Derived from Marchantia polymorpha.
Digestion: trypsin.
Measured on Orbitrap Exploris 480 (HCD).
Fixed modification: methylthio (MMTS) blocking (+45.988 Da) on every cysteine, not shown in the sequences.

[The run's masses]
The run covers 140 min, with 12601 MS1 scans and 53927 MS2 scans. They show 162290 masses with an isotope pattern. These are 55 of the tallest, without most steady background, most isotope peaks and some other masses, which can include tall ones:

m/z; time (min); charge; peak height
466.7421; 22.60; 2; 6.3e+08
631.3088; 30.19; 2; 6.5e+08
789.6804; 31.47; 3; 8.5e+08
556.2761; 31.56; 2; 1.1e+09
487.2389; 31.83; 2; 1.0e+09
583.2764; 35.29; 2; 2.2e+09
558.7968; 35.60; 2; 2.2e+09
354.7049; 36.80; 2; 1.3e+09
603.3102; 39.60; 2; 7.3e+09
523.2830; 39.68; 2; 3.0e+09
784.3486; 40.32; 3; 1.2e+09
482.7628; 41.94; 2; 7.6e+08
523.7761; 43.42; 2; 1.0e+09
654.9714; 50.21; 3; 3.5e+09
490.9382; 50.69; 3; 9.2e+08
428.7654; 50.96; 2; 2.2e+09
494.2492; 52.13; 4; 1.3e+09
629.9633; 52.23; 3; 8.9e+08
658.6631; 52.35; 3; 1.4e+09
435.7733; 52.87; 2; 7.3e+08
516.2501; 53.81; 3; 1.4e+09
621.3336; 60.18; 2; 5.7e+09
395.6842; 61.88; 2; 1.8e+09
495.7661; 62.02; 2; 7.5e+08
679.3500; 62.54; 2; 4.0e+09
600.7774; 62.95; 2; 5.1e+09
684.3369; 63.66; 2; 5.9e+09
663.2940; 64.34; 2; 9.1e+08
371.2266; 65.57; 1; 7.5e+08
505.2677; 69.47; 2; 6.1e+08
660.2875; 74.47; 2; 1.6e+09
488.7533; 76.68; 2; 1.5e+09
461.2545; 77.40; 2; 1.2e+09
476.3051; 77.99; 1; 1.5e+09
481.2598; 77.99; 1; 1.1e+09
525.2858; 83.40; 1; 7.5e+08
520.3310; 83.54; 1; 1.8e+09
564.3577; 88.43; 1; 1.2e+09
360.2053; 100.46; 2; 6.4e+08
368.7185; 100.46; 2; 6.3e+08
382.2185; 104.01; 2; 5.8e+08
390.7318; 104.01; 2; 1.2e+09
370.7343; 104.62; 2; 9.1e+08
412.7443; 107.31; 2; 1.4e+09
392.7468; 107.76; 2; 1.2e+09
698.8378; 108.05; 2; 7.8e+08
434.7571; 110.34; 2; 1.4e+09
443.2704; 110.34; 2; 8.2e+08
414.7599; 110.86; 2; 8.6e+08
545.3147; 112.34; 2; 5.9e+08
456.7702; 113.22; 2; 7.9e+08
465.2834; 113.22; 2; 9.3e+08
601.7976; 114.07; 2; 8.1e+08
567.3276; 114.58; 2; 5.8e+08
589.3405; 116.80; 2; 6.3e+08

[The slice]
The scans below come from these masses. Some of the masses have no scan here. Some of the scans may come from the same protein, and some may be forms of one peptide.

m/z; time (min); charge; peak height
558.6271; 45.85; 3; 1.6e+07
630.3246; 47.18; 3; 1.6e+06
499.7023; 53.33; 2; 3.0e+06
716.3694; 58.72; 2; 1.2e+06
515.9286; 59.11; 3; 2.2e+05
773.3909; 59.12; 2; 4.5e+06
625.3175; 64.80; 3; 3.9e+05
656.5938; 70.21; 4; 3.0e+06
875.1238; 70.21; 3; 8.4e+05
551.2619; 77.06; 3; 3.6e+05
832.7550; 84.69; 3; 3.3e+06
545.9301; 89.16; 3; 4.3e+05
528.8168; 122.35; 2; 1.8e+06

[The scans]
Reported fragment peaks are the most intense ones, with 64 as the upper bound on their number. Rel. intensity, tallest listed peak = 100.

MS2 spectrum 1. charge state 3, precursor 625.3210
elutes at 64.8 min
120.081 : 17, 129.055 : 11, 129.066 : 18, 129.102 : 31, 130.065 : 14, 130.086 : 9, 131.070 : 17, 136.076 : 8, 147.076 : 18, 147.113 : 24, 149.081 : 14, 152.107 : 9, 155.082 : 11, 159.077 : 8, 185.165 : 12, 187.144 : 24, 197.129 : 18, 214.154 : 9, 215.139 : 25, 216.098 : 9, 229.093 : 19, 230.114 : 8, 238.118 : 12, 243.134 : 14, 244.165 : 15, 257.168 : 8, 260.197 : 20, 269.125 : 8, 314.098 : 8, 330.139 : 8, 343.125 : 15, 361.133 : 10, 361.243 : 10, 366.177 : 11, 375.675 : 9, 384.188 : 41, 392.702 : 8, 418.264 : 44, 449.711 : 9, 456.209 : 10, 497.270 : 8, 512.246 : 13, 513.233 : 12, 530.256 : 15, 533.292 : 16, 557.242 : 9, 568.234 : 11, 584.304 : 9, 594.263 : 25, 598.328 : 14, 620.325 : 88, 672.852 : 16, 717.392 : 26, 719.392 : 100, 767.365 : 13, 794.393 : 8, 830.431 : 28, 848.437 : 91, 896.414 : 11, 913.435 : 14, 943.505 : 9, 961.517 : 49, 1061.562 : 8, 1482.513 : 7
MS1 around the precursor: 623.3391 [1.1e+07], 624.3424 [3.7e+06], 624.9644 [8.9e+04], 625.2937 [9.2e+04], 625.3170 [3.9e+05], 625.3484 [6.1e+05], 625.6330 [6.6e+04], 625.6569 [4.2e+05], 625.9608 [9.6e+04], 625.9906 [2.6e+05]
What each peak is: 719.39 (y7) | 848.44 (y8) | 620.33 (y6) | 961.52 (y9) | 418.26 (y4) | 384.19 (PGTQ internal) | 129.10 (y1-H2O) | 830.43 (y8-H2O) | 215.14 (b2) | 147.11 (y1) | 187.14 (a2) | 260.20 (y2) | 229.09 (NN internal) | 197.13 (b2-H2O) | 533.29 (y5) | 672.85 (y13++) | 530.26 (b5) | 243.13 (LE internal) | 913.44 (b9) | 767.37 (b8-H2O) | 512.25 (b5-H2O) | 513.23 (b5-NH3) | 896.41 (b9-NH3) | 155.08 (PG internal) | 361.24 (y3) | 361.13 (SDGT internal) | 130.09 (y1-NH3) | 216.10 (TN internal) | 943.51 (y9-H2O) | 230.11 (TQ internal) | 330.14 (TNN internal) | 497.27 (PGTQL internal) | 159.08 (GT internal)
Best candidate: LTNNSPGTQLEVSDGTLK
P(correct): 99%

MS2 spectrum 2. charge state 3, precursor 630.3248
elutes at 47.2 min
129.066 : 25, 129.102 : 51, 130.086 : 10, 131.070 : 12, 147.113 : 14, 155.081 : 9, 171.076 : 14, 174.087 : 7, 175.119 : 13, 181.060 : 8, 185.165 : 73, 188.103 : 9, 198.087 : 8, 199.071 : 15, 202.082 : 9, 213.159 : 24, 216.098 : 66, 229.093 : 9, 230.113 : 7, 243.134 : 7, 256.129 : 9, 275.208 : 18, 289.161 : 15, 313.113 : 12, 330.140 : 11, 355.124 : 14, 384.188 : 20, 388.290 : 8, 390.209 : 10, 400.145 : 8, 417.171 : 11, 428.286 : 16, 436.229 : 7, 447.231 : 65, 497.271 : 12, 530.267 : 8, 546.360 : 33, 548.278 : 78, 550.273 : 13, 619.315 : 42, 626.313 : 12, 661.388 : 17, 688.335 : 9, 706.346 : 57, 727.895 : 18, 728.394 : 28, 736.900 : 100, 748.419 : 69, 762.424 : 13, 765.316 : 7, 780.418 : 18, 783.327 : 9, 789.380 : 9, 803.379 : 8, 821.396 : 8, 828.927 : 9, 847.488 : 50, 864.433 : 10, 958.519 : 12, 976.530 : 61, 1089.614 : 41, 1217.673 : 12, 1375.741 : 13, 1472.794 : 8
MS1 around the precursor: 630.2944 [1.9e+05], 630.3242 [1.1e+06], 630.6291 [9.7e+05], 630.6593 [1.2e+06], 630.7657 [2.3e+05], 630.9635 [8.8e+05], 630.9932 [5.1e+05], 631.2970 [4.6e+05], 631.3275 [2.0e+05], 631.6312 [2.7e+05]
What each peak is: 736.90 (y14++) | 748.42 (y7) | 216.10 (b2) | 976.53 (y9) | 129.10 (y1-H2O) | 847.49 (y8) | 1089.61 (y10) | 546.36 (y5) | 728.39 (y14-NH3++) | 384.19 (PGTQ internal) | 275.21 (y2) | 780.42 (y15++) | 727.90 (y14-H2O++) | 661.39 (y6) | 199.07 (b2-NH3) | 147.11 (y1) | 1375.74 (y13) | 313.11 (b3-NH3) | 626.31 (PGTQLE internal) | 958.52 (y9-H2O) | 497.27 (PGTQL internal) | 1217.67 (y11) | 330.14 (b3) | 417.17 (b4) | 130.09 (y1-NH3) | 229.09 (NN internal) | 256.13 (PGT internal) | 202.08 (NS internal) | 828.93 (y16-NH3++) | 155.08 (PG internal) | 783.33 (b8-NH3) | 188.10 (a2) | 400.15 (b4-NH3) | 1472.79 (y14) | 388.29 (y3) | 198.09 (b2-H2O) | 243.13 (LE internal) | 174.09 (NS-CO internal) | 230.11 (TQ internal)
Best candidate: TNNSPGTQLEVSDGTLKK
P(correct): 99%

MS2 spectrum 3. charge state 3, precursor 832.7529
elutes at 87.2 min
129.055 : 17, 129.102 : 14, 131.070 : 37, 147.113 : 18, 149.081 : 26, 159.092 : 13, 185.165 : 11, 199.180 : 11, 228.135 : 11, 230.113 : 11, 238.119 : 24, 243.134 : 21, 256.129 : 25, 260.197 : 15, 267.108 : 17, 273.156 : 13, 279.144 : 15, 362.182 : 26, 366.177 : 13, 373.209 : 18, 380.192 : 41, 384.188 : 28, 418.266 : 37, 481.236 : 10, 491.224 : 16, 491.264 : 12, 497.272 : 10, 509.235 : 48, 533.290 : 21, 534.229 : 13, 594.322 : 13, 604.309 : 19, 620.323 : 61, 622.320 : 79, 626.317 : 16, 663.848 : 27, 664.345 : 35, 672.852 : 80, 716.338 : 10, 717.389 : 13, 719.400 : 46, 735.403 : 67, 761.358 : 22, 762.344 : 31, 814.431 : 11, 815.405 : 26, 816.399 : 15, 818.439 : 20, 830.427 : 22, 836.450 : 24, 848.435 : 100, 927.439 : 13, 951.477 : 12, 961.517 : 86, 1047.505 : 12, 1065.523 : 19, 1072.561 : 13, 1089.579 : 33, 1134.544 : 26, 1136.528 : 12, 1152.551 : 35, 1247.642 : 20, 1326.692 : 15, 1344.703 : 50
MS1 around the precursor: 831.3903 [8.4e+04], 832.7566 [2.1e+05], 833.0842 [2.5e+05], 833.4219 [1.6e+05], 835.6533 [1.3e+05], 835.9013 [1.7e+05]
Relative to scan 1, this peptide measures about 622.30 Da heavier. Shared peaks include that scan's y1, y2, y4, y5, y6, y8, y9 and y13++. Moved by the same mass: that scan's b5 to 1152.55 (b10 here).
What each peak is: 848.44 (y8) | 961.52 (y9) | 672.85 (y13++) | 622.32 (b5) | 735.40 (b6) | 620.32 (y6) | 1344.70 (y13) | 509.24 (b4) | 380.19 (b3) | 418.27 (y4) | 664.35 (y13-NH3++) | 1152.55 (b10) | 1089.58 (y10) | 384.19 (PGTQ internal) | 663.85 (y13-H2O++) | 1134.54 (b10-H2O) | 362.18 (b3-H2O) | 256.13 (PGT internal) | 836.45 (b7) | 238.12 (PGT-H2O internal) | 830.43 (y8-H2O) | 243.13 (b2) | 533.29 (y5) | 1247.64 (y12) | 818.44 (b7-H2O) | 1065.52 (b9) | 604.31 (b5-H2O) | 147.11 (y1) | 267.11 (HE internal) | 491.22 (b4-H2O) | 626.32 (PGTQLE internal) | 260.20 (y2) | 816.40 (b15-NH3++) | 1326.69 (y13-H2O) | 129.10 (y1-H2O) | 717.39 (b6-H2O) | 594.32 (a5) | 951.48 (b8) | 1047.51 (b9-H2O) | 230.11 (TQ internal) | 497.27 (PGTQL internal)
Best candidate: ELHELLTN(+0.98)NSPGTQLEVSDGTLK
P(correct): 90%
Not ruled out: ELHELLTNN(+0.98)SPGTQLEVSDGTLK 5%
The peaks do not settle the modification site.

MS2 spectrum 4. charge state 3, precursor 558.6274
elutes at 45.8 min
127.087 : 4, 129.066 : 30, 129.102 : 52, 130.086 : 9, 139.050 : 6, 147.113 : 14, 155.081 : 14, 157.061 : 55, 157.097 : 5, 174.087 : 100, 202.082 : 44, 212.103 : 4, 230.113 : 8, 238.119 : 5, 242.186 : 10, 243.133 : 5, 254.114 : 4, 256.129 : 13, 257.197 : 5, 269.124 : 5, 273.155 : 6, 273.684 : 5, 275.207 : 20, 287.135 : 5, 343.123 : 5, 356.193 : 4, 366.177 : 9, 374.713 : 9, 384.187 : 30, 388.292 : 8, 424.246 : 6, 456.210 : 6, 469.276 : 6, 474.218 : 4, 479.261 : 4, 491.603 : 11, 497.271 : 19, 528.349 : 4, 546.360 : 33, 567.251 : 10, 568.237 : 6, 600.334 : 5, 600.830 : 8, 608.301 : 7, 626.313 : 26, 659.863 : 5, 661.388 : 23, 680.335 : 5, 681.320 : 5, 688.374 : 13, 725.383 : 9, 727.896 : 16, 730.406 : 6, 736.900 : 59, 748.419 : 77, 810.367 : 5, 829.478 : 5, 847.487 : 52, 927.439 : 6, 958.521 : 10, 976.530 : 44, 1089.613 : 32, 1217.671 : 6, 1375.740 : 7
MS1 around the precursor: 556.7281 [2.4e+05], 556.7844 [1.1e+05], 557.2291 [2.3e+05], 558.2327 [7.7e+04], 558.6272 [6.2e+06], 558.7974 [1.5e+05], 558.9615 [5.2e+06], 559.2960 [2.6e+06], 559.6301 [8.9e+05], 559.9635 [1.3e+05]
Compared with scan 2, this peptide measures about 215.09 Da lighter. Recurring here: that scan's y6, y7, y8, y9, y10, y11, y13 and y14++. Shifted by that mass: scan 2's b4 to 202.08 (b2 here).
What each peak is: 174.09 (a2) | 748.42 (y7) | 736.90 (y14++) | 847.49 (y8) | 129.10 (y1-H2O) | 202.08 (b2) | 976.53 (y9) | 546.36 (y5) | 1089.61 (y10) | 384.19 (PGTQ internal) | 626.31 (PGTQLE internal) | 661.39 (y6) | 275.21 (y2) | 497.27 (PGTQL internal) | 727.90 (y14-H2O++) | 155.08 (PG internal) | 147.11 (y1) | 256.13 (PGT internal) | 688.37 (y13++) | 491.60 (y14+++) | 958.52 (y9-H2O) | 242.19 (LK internal) | 567.25 (b6-H2O) | 130.09 (y1-NH3) | 374.71 (y7++) | 230.11 (TQ internal) | 388.29 (y3) | 600.83 (y11-NH3++) | 1375.74 (y13) | 1217.67 (y11) | 424.25 (y8++) | 568.24 (b6-NH3) | 730.41 (y7-H2O) | 273.68 (y5++) | 659.86 (y12++) | 243.13 (LE internal) | 600.33 (y11-H2O++) | 810.37 (b8-NH3) | 269.12 (GTQ-H2O internal) | 829.48 (y8-H2O) | 238.12 (PGT-H2O internal) | 287.14 (GTQ internal) | 681.32 (b7-NH3) | 680.34 (b7-H2O) | 257.20 (y2-H2O) | 212.10 (TQ-H2O internal) | 528.35 (y5-H2O) | 127.09 (PG-CO internal)
Best candidate: NSPGTQLEVSDGTLKK
P(correct): 99%

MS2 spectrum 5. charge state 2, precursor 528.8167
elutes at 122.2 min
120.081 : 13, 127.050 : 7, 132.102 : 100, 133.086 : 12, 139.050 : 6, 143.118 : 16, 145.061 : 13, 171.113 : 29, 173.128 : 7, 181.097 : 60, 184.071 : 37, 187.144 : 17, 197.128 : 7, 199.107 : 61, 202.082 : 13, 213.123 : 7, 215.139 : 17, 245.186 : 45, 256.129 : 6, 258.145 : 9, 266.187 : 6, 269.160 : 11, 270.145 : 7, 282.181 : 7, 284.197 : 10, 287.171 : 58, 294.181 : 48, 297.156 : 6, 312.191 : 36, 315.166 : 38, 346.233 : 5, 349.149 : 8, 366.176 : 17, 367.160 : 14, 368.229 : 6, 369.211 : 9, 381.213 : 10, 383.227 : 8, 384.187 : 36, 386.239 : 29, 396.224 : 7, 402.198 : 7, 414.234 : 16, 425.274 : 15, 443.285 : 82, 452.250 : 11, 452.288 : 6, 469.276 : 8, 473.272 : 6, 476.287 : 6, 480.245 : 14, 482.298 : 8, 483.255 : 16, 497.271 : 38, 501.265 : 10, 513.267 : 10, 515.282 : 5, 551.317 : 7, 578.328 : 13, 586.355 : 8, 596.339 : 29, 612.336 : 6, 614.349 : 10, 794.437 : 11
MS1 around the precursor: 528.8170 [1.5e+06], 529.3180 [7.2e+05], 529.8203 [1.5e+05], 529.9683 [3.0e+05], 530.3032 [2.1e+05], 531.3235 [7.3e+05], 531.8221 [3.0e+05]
What each peak is: 132.10 (y1) | 443.29 (y4) | 287.17 (a4) | 294.18 (IPT-H2O internal) | 245.19 (y2) | 315.17 (b4) | 184.07 (b3-H2O) | 312.19 (IPT internal) | 386.24 (a5) | 596.34 (b7-H2O) | 414.23 (b5) | 483.26 (b6-H2O) | 425.27 (y4-H2O) | 145.06 (b2) | 202.08 (b3) | 794.44 (b9-H2O) | 614.35 (b7) | 501.27 (b6) | 258.15 (SGL internal) | 586.36 (a7) | 396.22 (b5-H2O) | 127.05 (b2-H2O) | 473.27 (a6) | 297.16 (b4-H2O) | 346.23 (y3)
Best candidate: GSGLVSIPTIL
P(correct): 99%

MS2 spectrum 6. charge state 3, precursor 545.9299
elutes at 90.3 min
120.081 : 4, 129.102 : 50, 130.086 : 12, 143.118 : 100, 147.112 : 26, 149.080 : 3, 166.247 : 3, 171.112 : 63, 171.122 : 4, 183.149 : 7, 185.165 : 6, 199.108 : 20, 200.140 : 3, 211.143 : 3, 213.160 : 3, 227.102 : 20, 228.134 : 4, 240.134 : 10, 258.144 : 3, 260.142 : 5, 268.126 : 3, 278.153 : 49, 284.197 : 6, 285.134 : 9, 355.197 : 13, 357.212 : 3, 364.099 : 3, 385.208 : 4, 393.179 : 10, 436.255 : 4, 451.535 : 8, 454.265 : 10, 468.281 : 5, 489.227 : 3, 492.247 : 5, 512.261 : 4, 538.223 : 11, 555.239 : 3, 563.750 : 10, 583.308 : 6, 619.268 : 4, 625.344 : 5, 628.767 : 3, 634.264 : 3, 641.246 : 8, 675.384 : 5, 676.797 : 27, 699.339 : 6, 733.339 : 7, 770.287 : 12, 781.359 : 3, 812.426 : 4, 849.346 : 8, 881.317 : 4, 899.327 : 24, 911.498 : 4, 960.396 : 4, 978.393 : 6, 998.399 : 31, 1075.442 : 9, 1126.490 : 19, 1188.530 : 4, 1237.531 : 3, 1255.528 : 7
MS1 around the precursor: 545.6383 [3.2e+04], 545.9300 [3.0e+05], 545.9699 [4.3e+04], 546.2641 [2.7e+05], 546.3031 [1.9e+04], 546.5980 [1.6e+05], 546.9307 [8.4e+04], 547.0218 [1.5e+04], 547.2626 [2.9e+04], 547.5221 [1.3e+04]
What each peak is: 143.12 (a2) | 171.11 (b2) | 129.10 (y1-H2O) | 278.15 (y2) | 998.40 (y8) | 676.80 (y11++) | 147.11 (y1) | 899.33 (y7) | 227.10 (PE internal) | 199.11 (PE-CO internal) | 1126.49 (y9) | 355.20 (PEK internal) | 770.29 (y6) | 130.09 (y1-NH3) | 393.18 (y3) | 563.75 (y9++) | 454.27 (PEKV internal) | 240.13 (EK-H2O internal) | 641.25 (y5) | 451.54 (y11+++) | 733.34 (y12++) | 183.15 (LP-CO internal) | 1255.53 (y10) | 284.20 (b3) | 583.31 (PEKVE internal) | 185.17 (VL-CO internal) | 260.14 (y2-H2O) | 492.25 (y4) | 468.28 (LPEK internal) | 881.32 (y7-H2O) | 619.27 (y10-H2O++) | 357.21 (EKV internal) | 555.24 (y9-NH3++) | 258.14 (EK internal) | 489.23 (y12+++) | 211.14 (LP internal) | 364.10 (CVD internal) | 213.16 (VL internal) | 1237.53 (y10-H2O)
Best candidate: AVLPEKVEECVDMK
P(correct): 99%

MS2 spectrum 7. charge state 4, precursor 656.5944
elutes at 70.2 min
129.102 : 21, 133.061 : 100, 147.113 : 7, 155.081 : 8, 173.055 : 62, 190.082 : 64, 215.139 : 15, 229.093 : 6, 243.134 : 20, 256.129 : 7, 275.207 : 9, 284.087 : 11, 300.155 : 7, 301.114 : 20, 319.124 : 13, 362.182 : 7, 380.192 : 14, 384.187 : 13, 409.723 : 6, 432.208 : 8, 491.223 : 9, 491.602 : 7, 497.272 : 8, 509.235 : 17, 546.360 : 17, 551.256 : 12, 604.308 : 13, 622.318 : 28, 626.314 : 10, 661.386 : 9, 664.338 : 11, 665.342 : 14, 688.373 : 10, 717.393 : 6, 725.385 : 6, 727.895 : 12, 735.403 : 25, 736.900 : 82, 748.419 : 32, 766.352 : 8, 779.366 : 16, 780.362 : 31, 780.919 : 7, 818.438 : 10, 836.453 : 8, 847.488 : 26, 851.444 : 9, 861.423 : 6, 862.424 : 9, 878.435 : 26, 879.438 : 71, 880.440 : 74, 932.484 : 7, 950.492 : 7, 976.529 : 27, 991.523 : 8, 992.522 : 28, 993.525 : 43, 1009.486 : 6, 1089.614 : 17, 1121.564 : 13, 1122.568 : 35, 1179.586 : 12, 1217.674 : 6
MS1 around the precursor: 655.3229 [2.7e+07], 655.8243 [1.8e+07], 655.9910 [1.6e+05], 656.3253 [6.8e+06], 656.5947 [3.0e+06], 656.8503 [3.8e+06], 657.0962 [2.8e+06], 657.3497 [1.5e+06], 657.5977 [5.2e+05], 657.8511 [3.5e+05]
Relative to scan 2, this peptide measures about 734.40 Da heavier. Shared peaks include that scan's y5, y6, y7, y8, y9, y10, y11 and y14++. Shifted by that mass: that scan's b2 to 950.49 (b8 here).
What each peak is: 736.90 (y14++) | 173.06 (DG internal) | 748.42 (y7) | 622.32 (b5) | 992.52 (y19-H2O++) | 976.53 (y9) | 847.49 (y8) | 735.40 (b6) | 129.10 (y1-H2O) | 243.13 (b2) | 1089.61 (y10) | 509.24 (b4) | 546.36 (y5) | 215.14 (a2) | 380.19 (b3) | 604.31 (b5-H2O) | 384.19 (PGTQ internal) | 727.90 (y14-H2O++) | 688.37 (y13++) | 818.44 (b7-H2O) | 626.31 (PGTQLE internal) | 275.21 (y2) | 661.39 (y6) | 491.22 (b4-H2O) | 836.45 (b7) | 155.08 (PG internal) | 497.27 (PGTQL internal) | 950.49 (b8) | 932.48 (b8-H2O) | 362.18 (b3-H2O) | 147.11 (y1) | 491.60 (y14+++) | 256.13 (PGT internal) | 1217.67 (y11) | 229.09 (NN internal) | 409.72 (b7-H2O++) | 717.39 (b6-H2O)
Best candidate: ELHELLTNNSPGTQLEVSDGTLKK
P(correct): 99%

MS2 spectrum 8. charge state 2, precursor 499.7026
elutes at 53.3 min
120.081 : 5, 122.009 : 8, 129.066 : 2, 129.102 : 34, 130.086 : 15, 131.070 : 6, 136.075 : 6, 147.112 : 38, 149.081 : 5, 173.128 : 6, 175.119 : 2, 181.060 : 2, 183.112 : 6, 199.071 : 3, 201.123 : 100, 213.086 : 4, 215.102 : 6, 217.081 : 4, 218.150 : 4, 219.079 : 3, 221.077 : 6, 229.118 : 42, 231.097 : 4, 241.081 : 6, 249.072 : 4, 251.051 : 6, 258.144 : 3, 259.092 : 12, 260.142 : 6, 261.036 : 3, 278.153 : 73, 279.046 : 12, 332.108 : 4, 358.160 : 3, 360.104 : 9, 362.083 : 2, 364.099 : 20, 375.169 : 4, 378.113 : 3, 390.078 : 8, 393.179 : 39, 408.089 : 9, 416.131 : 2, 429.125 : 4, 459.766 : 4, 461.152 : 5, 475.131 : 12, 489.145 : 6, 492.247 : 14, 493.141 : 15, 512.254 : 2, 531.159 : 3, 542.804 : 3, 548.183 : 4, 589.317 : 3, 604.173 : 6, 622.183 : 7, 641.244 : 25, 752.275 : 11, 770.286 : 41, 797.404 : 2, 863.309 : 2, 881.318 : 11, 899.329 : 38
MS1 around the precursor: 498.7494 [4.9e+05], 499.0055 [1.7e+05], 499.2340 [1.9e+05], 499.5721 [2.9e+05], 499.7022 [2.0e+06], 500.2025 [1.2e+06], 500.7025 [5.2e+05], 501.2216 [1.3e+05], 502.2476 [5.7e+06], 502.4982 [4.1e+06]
Compared with scan 6, the neutral mass is about 637.38 Da lighter. Shared peaks include scan 6's y1, y2, y3, y4, y5, y6 and y7.
What each peak is: 201.12 (a2) | 278.15 (y2) | 229.12 (b2) | 770.29 (y6) | 393.18 (y3) | 147.11 (y1) | 899.33 (y7) | 129.10 (y1-H2O) | 641.24 (y5) | 364.10 (CVD internal) | 493.14 (ECVD internal) | 130.09 (y1-NH3) | 492.25 (y4) | 259.09 (EE internal) | 279.05 (EC internal) | 752.28 (y6-H2O) | 881.32 (y7-H2O) | 360.10 (ECV-H2O internal) | 408.09 (EEC internal) | 390.08 (EEC-H2O internal) | 241.08 (EE-H2O internal) | 215.10 (VD internal) | 221.08 (CV-CO internal) | 260.14 (y2-H2O) | 489.15 (b4-H2O) | 251.05 (EC-CO internal) | 249.07 (CV internal) | 231.10 (EE-CO internal) | 375.17 (y3-H2O) | 358.16 (b3) | 261.04 (EC-H2O internal) | 378.11 (ECV internal)
Best candidate: VEECVDMK
P(correct): 99%

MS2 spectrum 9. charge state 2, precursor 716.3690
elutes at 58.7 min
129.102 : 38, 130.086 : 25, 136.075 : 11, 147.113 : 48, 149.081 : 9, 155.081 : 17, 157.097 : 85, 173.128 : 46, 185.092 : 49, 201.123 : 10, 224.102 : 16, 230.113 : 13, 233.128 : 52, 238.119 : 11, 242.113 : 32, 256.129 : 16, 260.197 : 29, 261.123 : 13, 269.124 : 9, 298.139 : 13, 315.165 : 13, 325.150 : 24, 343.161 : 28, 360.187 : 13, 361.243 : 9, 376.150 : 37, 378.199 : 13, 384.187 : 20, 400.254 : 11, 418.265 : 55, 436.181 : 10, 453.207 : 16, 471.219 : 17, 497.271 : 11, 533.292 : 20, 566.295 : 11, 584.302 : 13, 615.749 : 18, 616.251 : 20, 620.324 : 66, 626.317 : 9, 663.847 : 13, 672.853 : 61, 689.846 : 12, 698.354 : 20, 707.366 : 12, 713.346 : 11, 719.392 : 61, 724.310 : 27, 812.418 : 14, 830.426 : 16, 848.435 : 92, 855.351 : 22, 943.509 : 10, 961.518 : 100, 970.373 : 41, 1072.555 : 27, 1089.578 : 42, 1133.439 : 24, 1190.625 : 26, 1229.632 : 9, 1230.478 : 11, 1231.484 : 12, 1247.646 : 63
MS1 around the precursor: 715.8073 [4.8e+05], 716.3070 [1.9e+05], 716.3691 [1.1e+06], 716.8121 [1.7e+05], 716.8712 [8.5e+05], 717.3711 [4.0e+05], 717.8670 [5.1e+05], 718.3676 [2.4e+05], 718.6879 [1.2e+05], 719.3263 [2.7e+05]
Against scan 1, the neutral mass is about 442.22 Da lighter. Recurring here: scan 1's y3, y4, y5, y6, y7, y8, y9 and y13++. Moved by the same mass: scan 1's b9 to 471.22 (b5 here).
What each peak is: 961.52 (y9) | 848.44 (y8) | 157.10 (a2) | 620.32 (y6) | 1247.65 (y12) | 672.85 (y13++) | 719.39 (y7) | 418.27 (y4) | 185.09 (b2) | 147.11 (y1) | 1089.58 (y10) | 129.10 (y1-H2O) | 242.11 (b3) | 260.20 (y2) | 343.16 (b4) | 1072.56 (y10-NH3) | 1190.63 (y11) | 130.09 (y1-NH3) | 325.15 (b4-H2O) | 533.29 (y5) | 384.19 (PGTQ internal) | 155.08 (PG internal) | 471.22 (b5) | 256.13 (PGT internal) | 830.43 (y8-H2O) | 453.21 (b5-H2O) | 224.10 (b3-H2O) | 812.42 (b8) | 315.17 (a4) | 584.30 (b6) | 230.11 (TQ internal) | 663.85 (y13-H2O++) | 707.37 (p-H2O++) | 713.35 (b7) | 400.25 (y4-H2O) | 566.30 (b6-H2O) | 238.12 (PGT-H2O internal) | 497.27 (PGTQL internal) | 943.51 (y9-H2O) | 1229.63 (y12-H2O) | 361.24 (y3) | 626.32 (PGTQLE internal)
Best candidate: SPGTQLEVSDGTLK
P(correct): 99%

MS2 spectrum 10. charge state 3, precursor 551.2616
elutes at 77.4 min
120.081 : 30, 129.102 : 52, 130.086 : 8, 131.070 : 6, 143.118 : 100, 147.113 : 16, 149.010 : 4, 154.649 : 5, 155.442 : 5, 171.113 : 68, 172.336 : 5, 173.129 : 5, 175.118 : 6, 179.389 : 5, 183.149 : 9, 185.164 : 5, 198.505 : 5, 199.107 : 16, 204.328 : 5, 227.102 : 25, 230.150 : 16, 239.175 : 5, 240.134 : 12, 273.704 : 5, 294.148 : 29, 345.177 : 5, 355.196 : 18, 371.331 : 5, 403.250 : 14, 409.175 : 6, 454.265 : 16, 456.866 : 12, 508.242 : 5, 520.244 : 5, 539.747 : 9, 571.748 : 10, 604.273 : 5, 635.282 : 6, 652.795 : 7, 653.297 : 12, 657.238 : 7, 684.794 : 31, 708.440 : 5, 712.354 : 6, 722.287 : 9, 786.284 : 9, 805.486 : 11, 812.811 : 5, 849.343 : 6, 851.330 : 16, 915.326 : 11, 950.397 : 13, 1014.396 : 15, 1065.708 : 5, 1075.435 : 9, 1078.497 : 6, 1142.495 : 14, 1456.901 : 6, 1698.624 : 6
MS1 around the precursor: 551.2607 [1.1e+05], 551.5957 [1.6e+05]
Compared with scan 6, the neutral mass is about 16.00 Da heavier. Recurring here: that scan's b2 and y1. Moved by the same mass: scan 6's y2 to 294.15, y3 to 409.18, y4 to 508.24, y5 to 657.24, y6 to 786.28.
What each peak is: 143.12 (a2) | 171.11 (b2) | 129.10 (y1-H2O) | 684.79 (y11++) | 294.15 (y2) | 227.10 (PE internal) | 355.20 (PEK internal) | 851.33 (y7-CH4SO) | 199.11 (PE-CO internal) | 230.15 (y2-CH4SO) | 454.27 (PEKV internal) | 147.11 (y1) | 1014.40 (y8) | 1142.50 (y9) | 950.40 (y8-CH4SO) | 456.87 (y11+++) | 915.33 (y7) | 571.75 (y9++) | 539.75 (y9-CH4SO++) | 722.29 (y6-CH4SO) | 786.28 (y6) | 130.09 (y1-NH3) | 652.80 (y11-CH4SO++) | 657.24 (y5) | 409.18 (y3) | 712.35 (PEKVEE internal) | 1078.50 (y9-CH4SO) | 345.18 (y3-CH4SO) | 508.24 (y4)
Best candidate: AVLPEKVEECVDM(+15.99)K
P(correct): 99%

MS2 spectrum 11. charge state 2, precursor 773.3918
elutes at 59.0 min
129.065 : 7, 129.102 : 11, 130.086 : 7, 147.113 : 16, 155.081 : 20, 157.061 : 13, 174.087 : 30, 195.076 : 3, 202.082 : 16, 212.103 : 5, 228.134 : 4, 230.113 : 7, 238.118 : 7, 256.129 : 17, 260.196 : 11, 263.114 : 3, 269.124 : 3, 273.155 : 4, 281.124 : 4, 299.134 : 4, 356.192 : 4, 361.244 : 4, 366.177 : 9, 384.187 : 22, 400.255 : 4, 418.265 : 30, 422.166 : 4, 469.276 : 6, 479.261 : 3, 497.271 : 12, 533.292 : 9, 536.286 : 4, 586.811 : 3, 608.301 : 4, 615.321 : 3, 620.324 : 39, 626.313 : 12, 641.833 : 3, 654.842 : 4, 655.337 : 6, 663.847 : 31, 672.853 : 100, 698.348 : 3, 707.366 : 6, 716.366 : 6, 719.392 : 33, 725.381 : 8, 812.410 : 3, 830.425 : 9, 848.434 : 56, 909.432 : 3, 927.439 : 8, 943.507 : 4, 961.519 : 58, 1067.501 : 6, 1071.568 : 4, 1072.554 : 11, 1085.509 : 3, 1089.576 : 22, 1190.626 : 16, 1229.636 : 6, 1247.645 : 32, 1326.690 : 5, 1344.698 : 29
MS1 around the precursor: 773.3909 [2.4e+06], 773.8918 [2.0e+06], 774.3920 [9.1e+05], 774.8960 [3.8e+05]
Relative to scan 9, this peptide measures about 114.05 Da heavier. The peaks in common include scan 9's y6, y7, y8, y9, y10, y11, y12 and y13++. Shifted by that mass: that scan's b2 to 299.13 (b3 here), b6 to 698.35 (b7 here).
What each peak is: 672.85 (y13++) | 961.52 (y9) | 848.43 (y8) | 620.32 (y6) | 719.39 (y7) | 1247.65 (y12) | 663.85 (y13-H2O++) | 418.27 (y4) | 174.09 (a2) | 1344.70 (y13) | 1089.58 (y10) | 384.19 (PGTQ internal) | 155.08 (PG internal) | 256.13 (PGT internal) | 202.08 (b2) | 147.11 (y1) | 1190.63 (y11) | 626.31 (PGTQLE internal) | 497.27 (PGTQL internal) | 1072.55 (y10-NH3) | 260.20 (y2) | 129.10 (y1-H2O) | 830.43 (y8-H2O) | 533.29 (y5) | 238.12 (PGT-H2O internal) | 130.09 (y1-NH3) | 230.11 (TQ internal) | 716.37 (y14++) | 707.37 (y14-H2O++) | 1229.64 (y12-H2O) | 1326.69 (y13-H2O) | 212.10 (TQ-H2O internal) | 299.13 (b3) | 1071.57 (y10-H2O) | 361.24 (y3) | 943.51 (y9-H2O) | 536.29 (y10-H2O++) | 400.26 (y4-H2O) | 281.12 (b3-H2O) | 909.43 (b9-NH3) | 586.81 (y11-H2O++) | 698.35 (b7) | 615.32 (y12-H2O++)
Best candidate: NSPGTQLEVSDGTLK
P(correct): 99%

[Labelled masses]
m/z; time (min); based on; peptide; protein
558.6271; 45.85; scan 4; NSPGTQLEVSDGTLKK; Uncharacterized protein (A0A176WCI0)
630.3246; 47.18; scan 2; TNNSPGTQLEVSDGTLKK; Uncharacterized protein (A0A176WCI0)
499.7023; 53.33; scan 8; VEECVDMK; Uncharacterized protein (A0A176WCI0)
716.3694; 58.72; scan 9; SPGTQLEVSDGTLK; Uncharacterized protein (A0A176WCI0)
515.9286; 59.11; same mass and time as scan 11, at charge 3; NSPGTQLEVSDGTLK; Uncharacterized protein (A0A176WCI0)
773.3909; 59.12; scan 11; NSPGTQLEVSDGTLK; Uncharacterized protein (A0A176WCI0)
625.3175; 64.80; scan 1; LTNNSPGTQLEVSDGTLK; Uncharacterized protein (A0A176WCI0)
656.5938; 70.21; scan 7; ELHELLTNNSPGTQLEVSDGTLKK; Uncharacterized protein (A0A176WCI0)
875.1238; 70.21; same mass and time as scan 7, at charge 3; ELHELLTNNSPGTQLEVSDGTLKK; Uncharacterized protein (A0A176WCI0)
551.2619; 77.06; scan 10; AVLPEKVEECVDM(+15.99)K; Uncharacterized protein (A0A176WCI0)
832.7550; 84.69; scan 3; ELHELLTN(+0.98)NSPGTQLEVSDGTLK (site uncertain); Uncharacterized protein (A0A176WCI0)
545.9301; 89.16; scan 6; AVLPEKVEECVDMK; Uncharacterized protein (A0A176WCI0)
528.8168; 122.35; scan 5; GSGLVSIPTIL; Uncharacterized protein (A0A176WCI0)

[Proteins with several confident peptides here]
- Scans 1, 2, 3, 4, 5, 6, 7, 8, 9, 10 and 11: 10 peptides of Uncharacterized protein (AXG93_773s1860, A0A176WCI0). These scans cover residues 67-77, 80-103 and 111-124 of its 400 residues.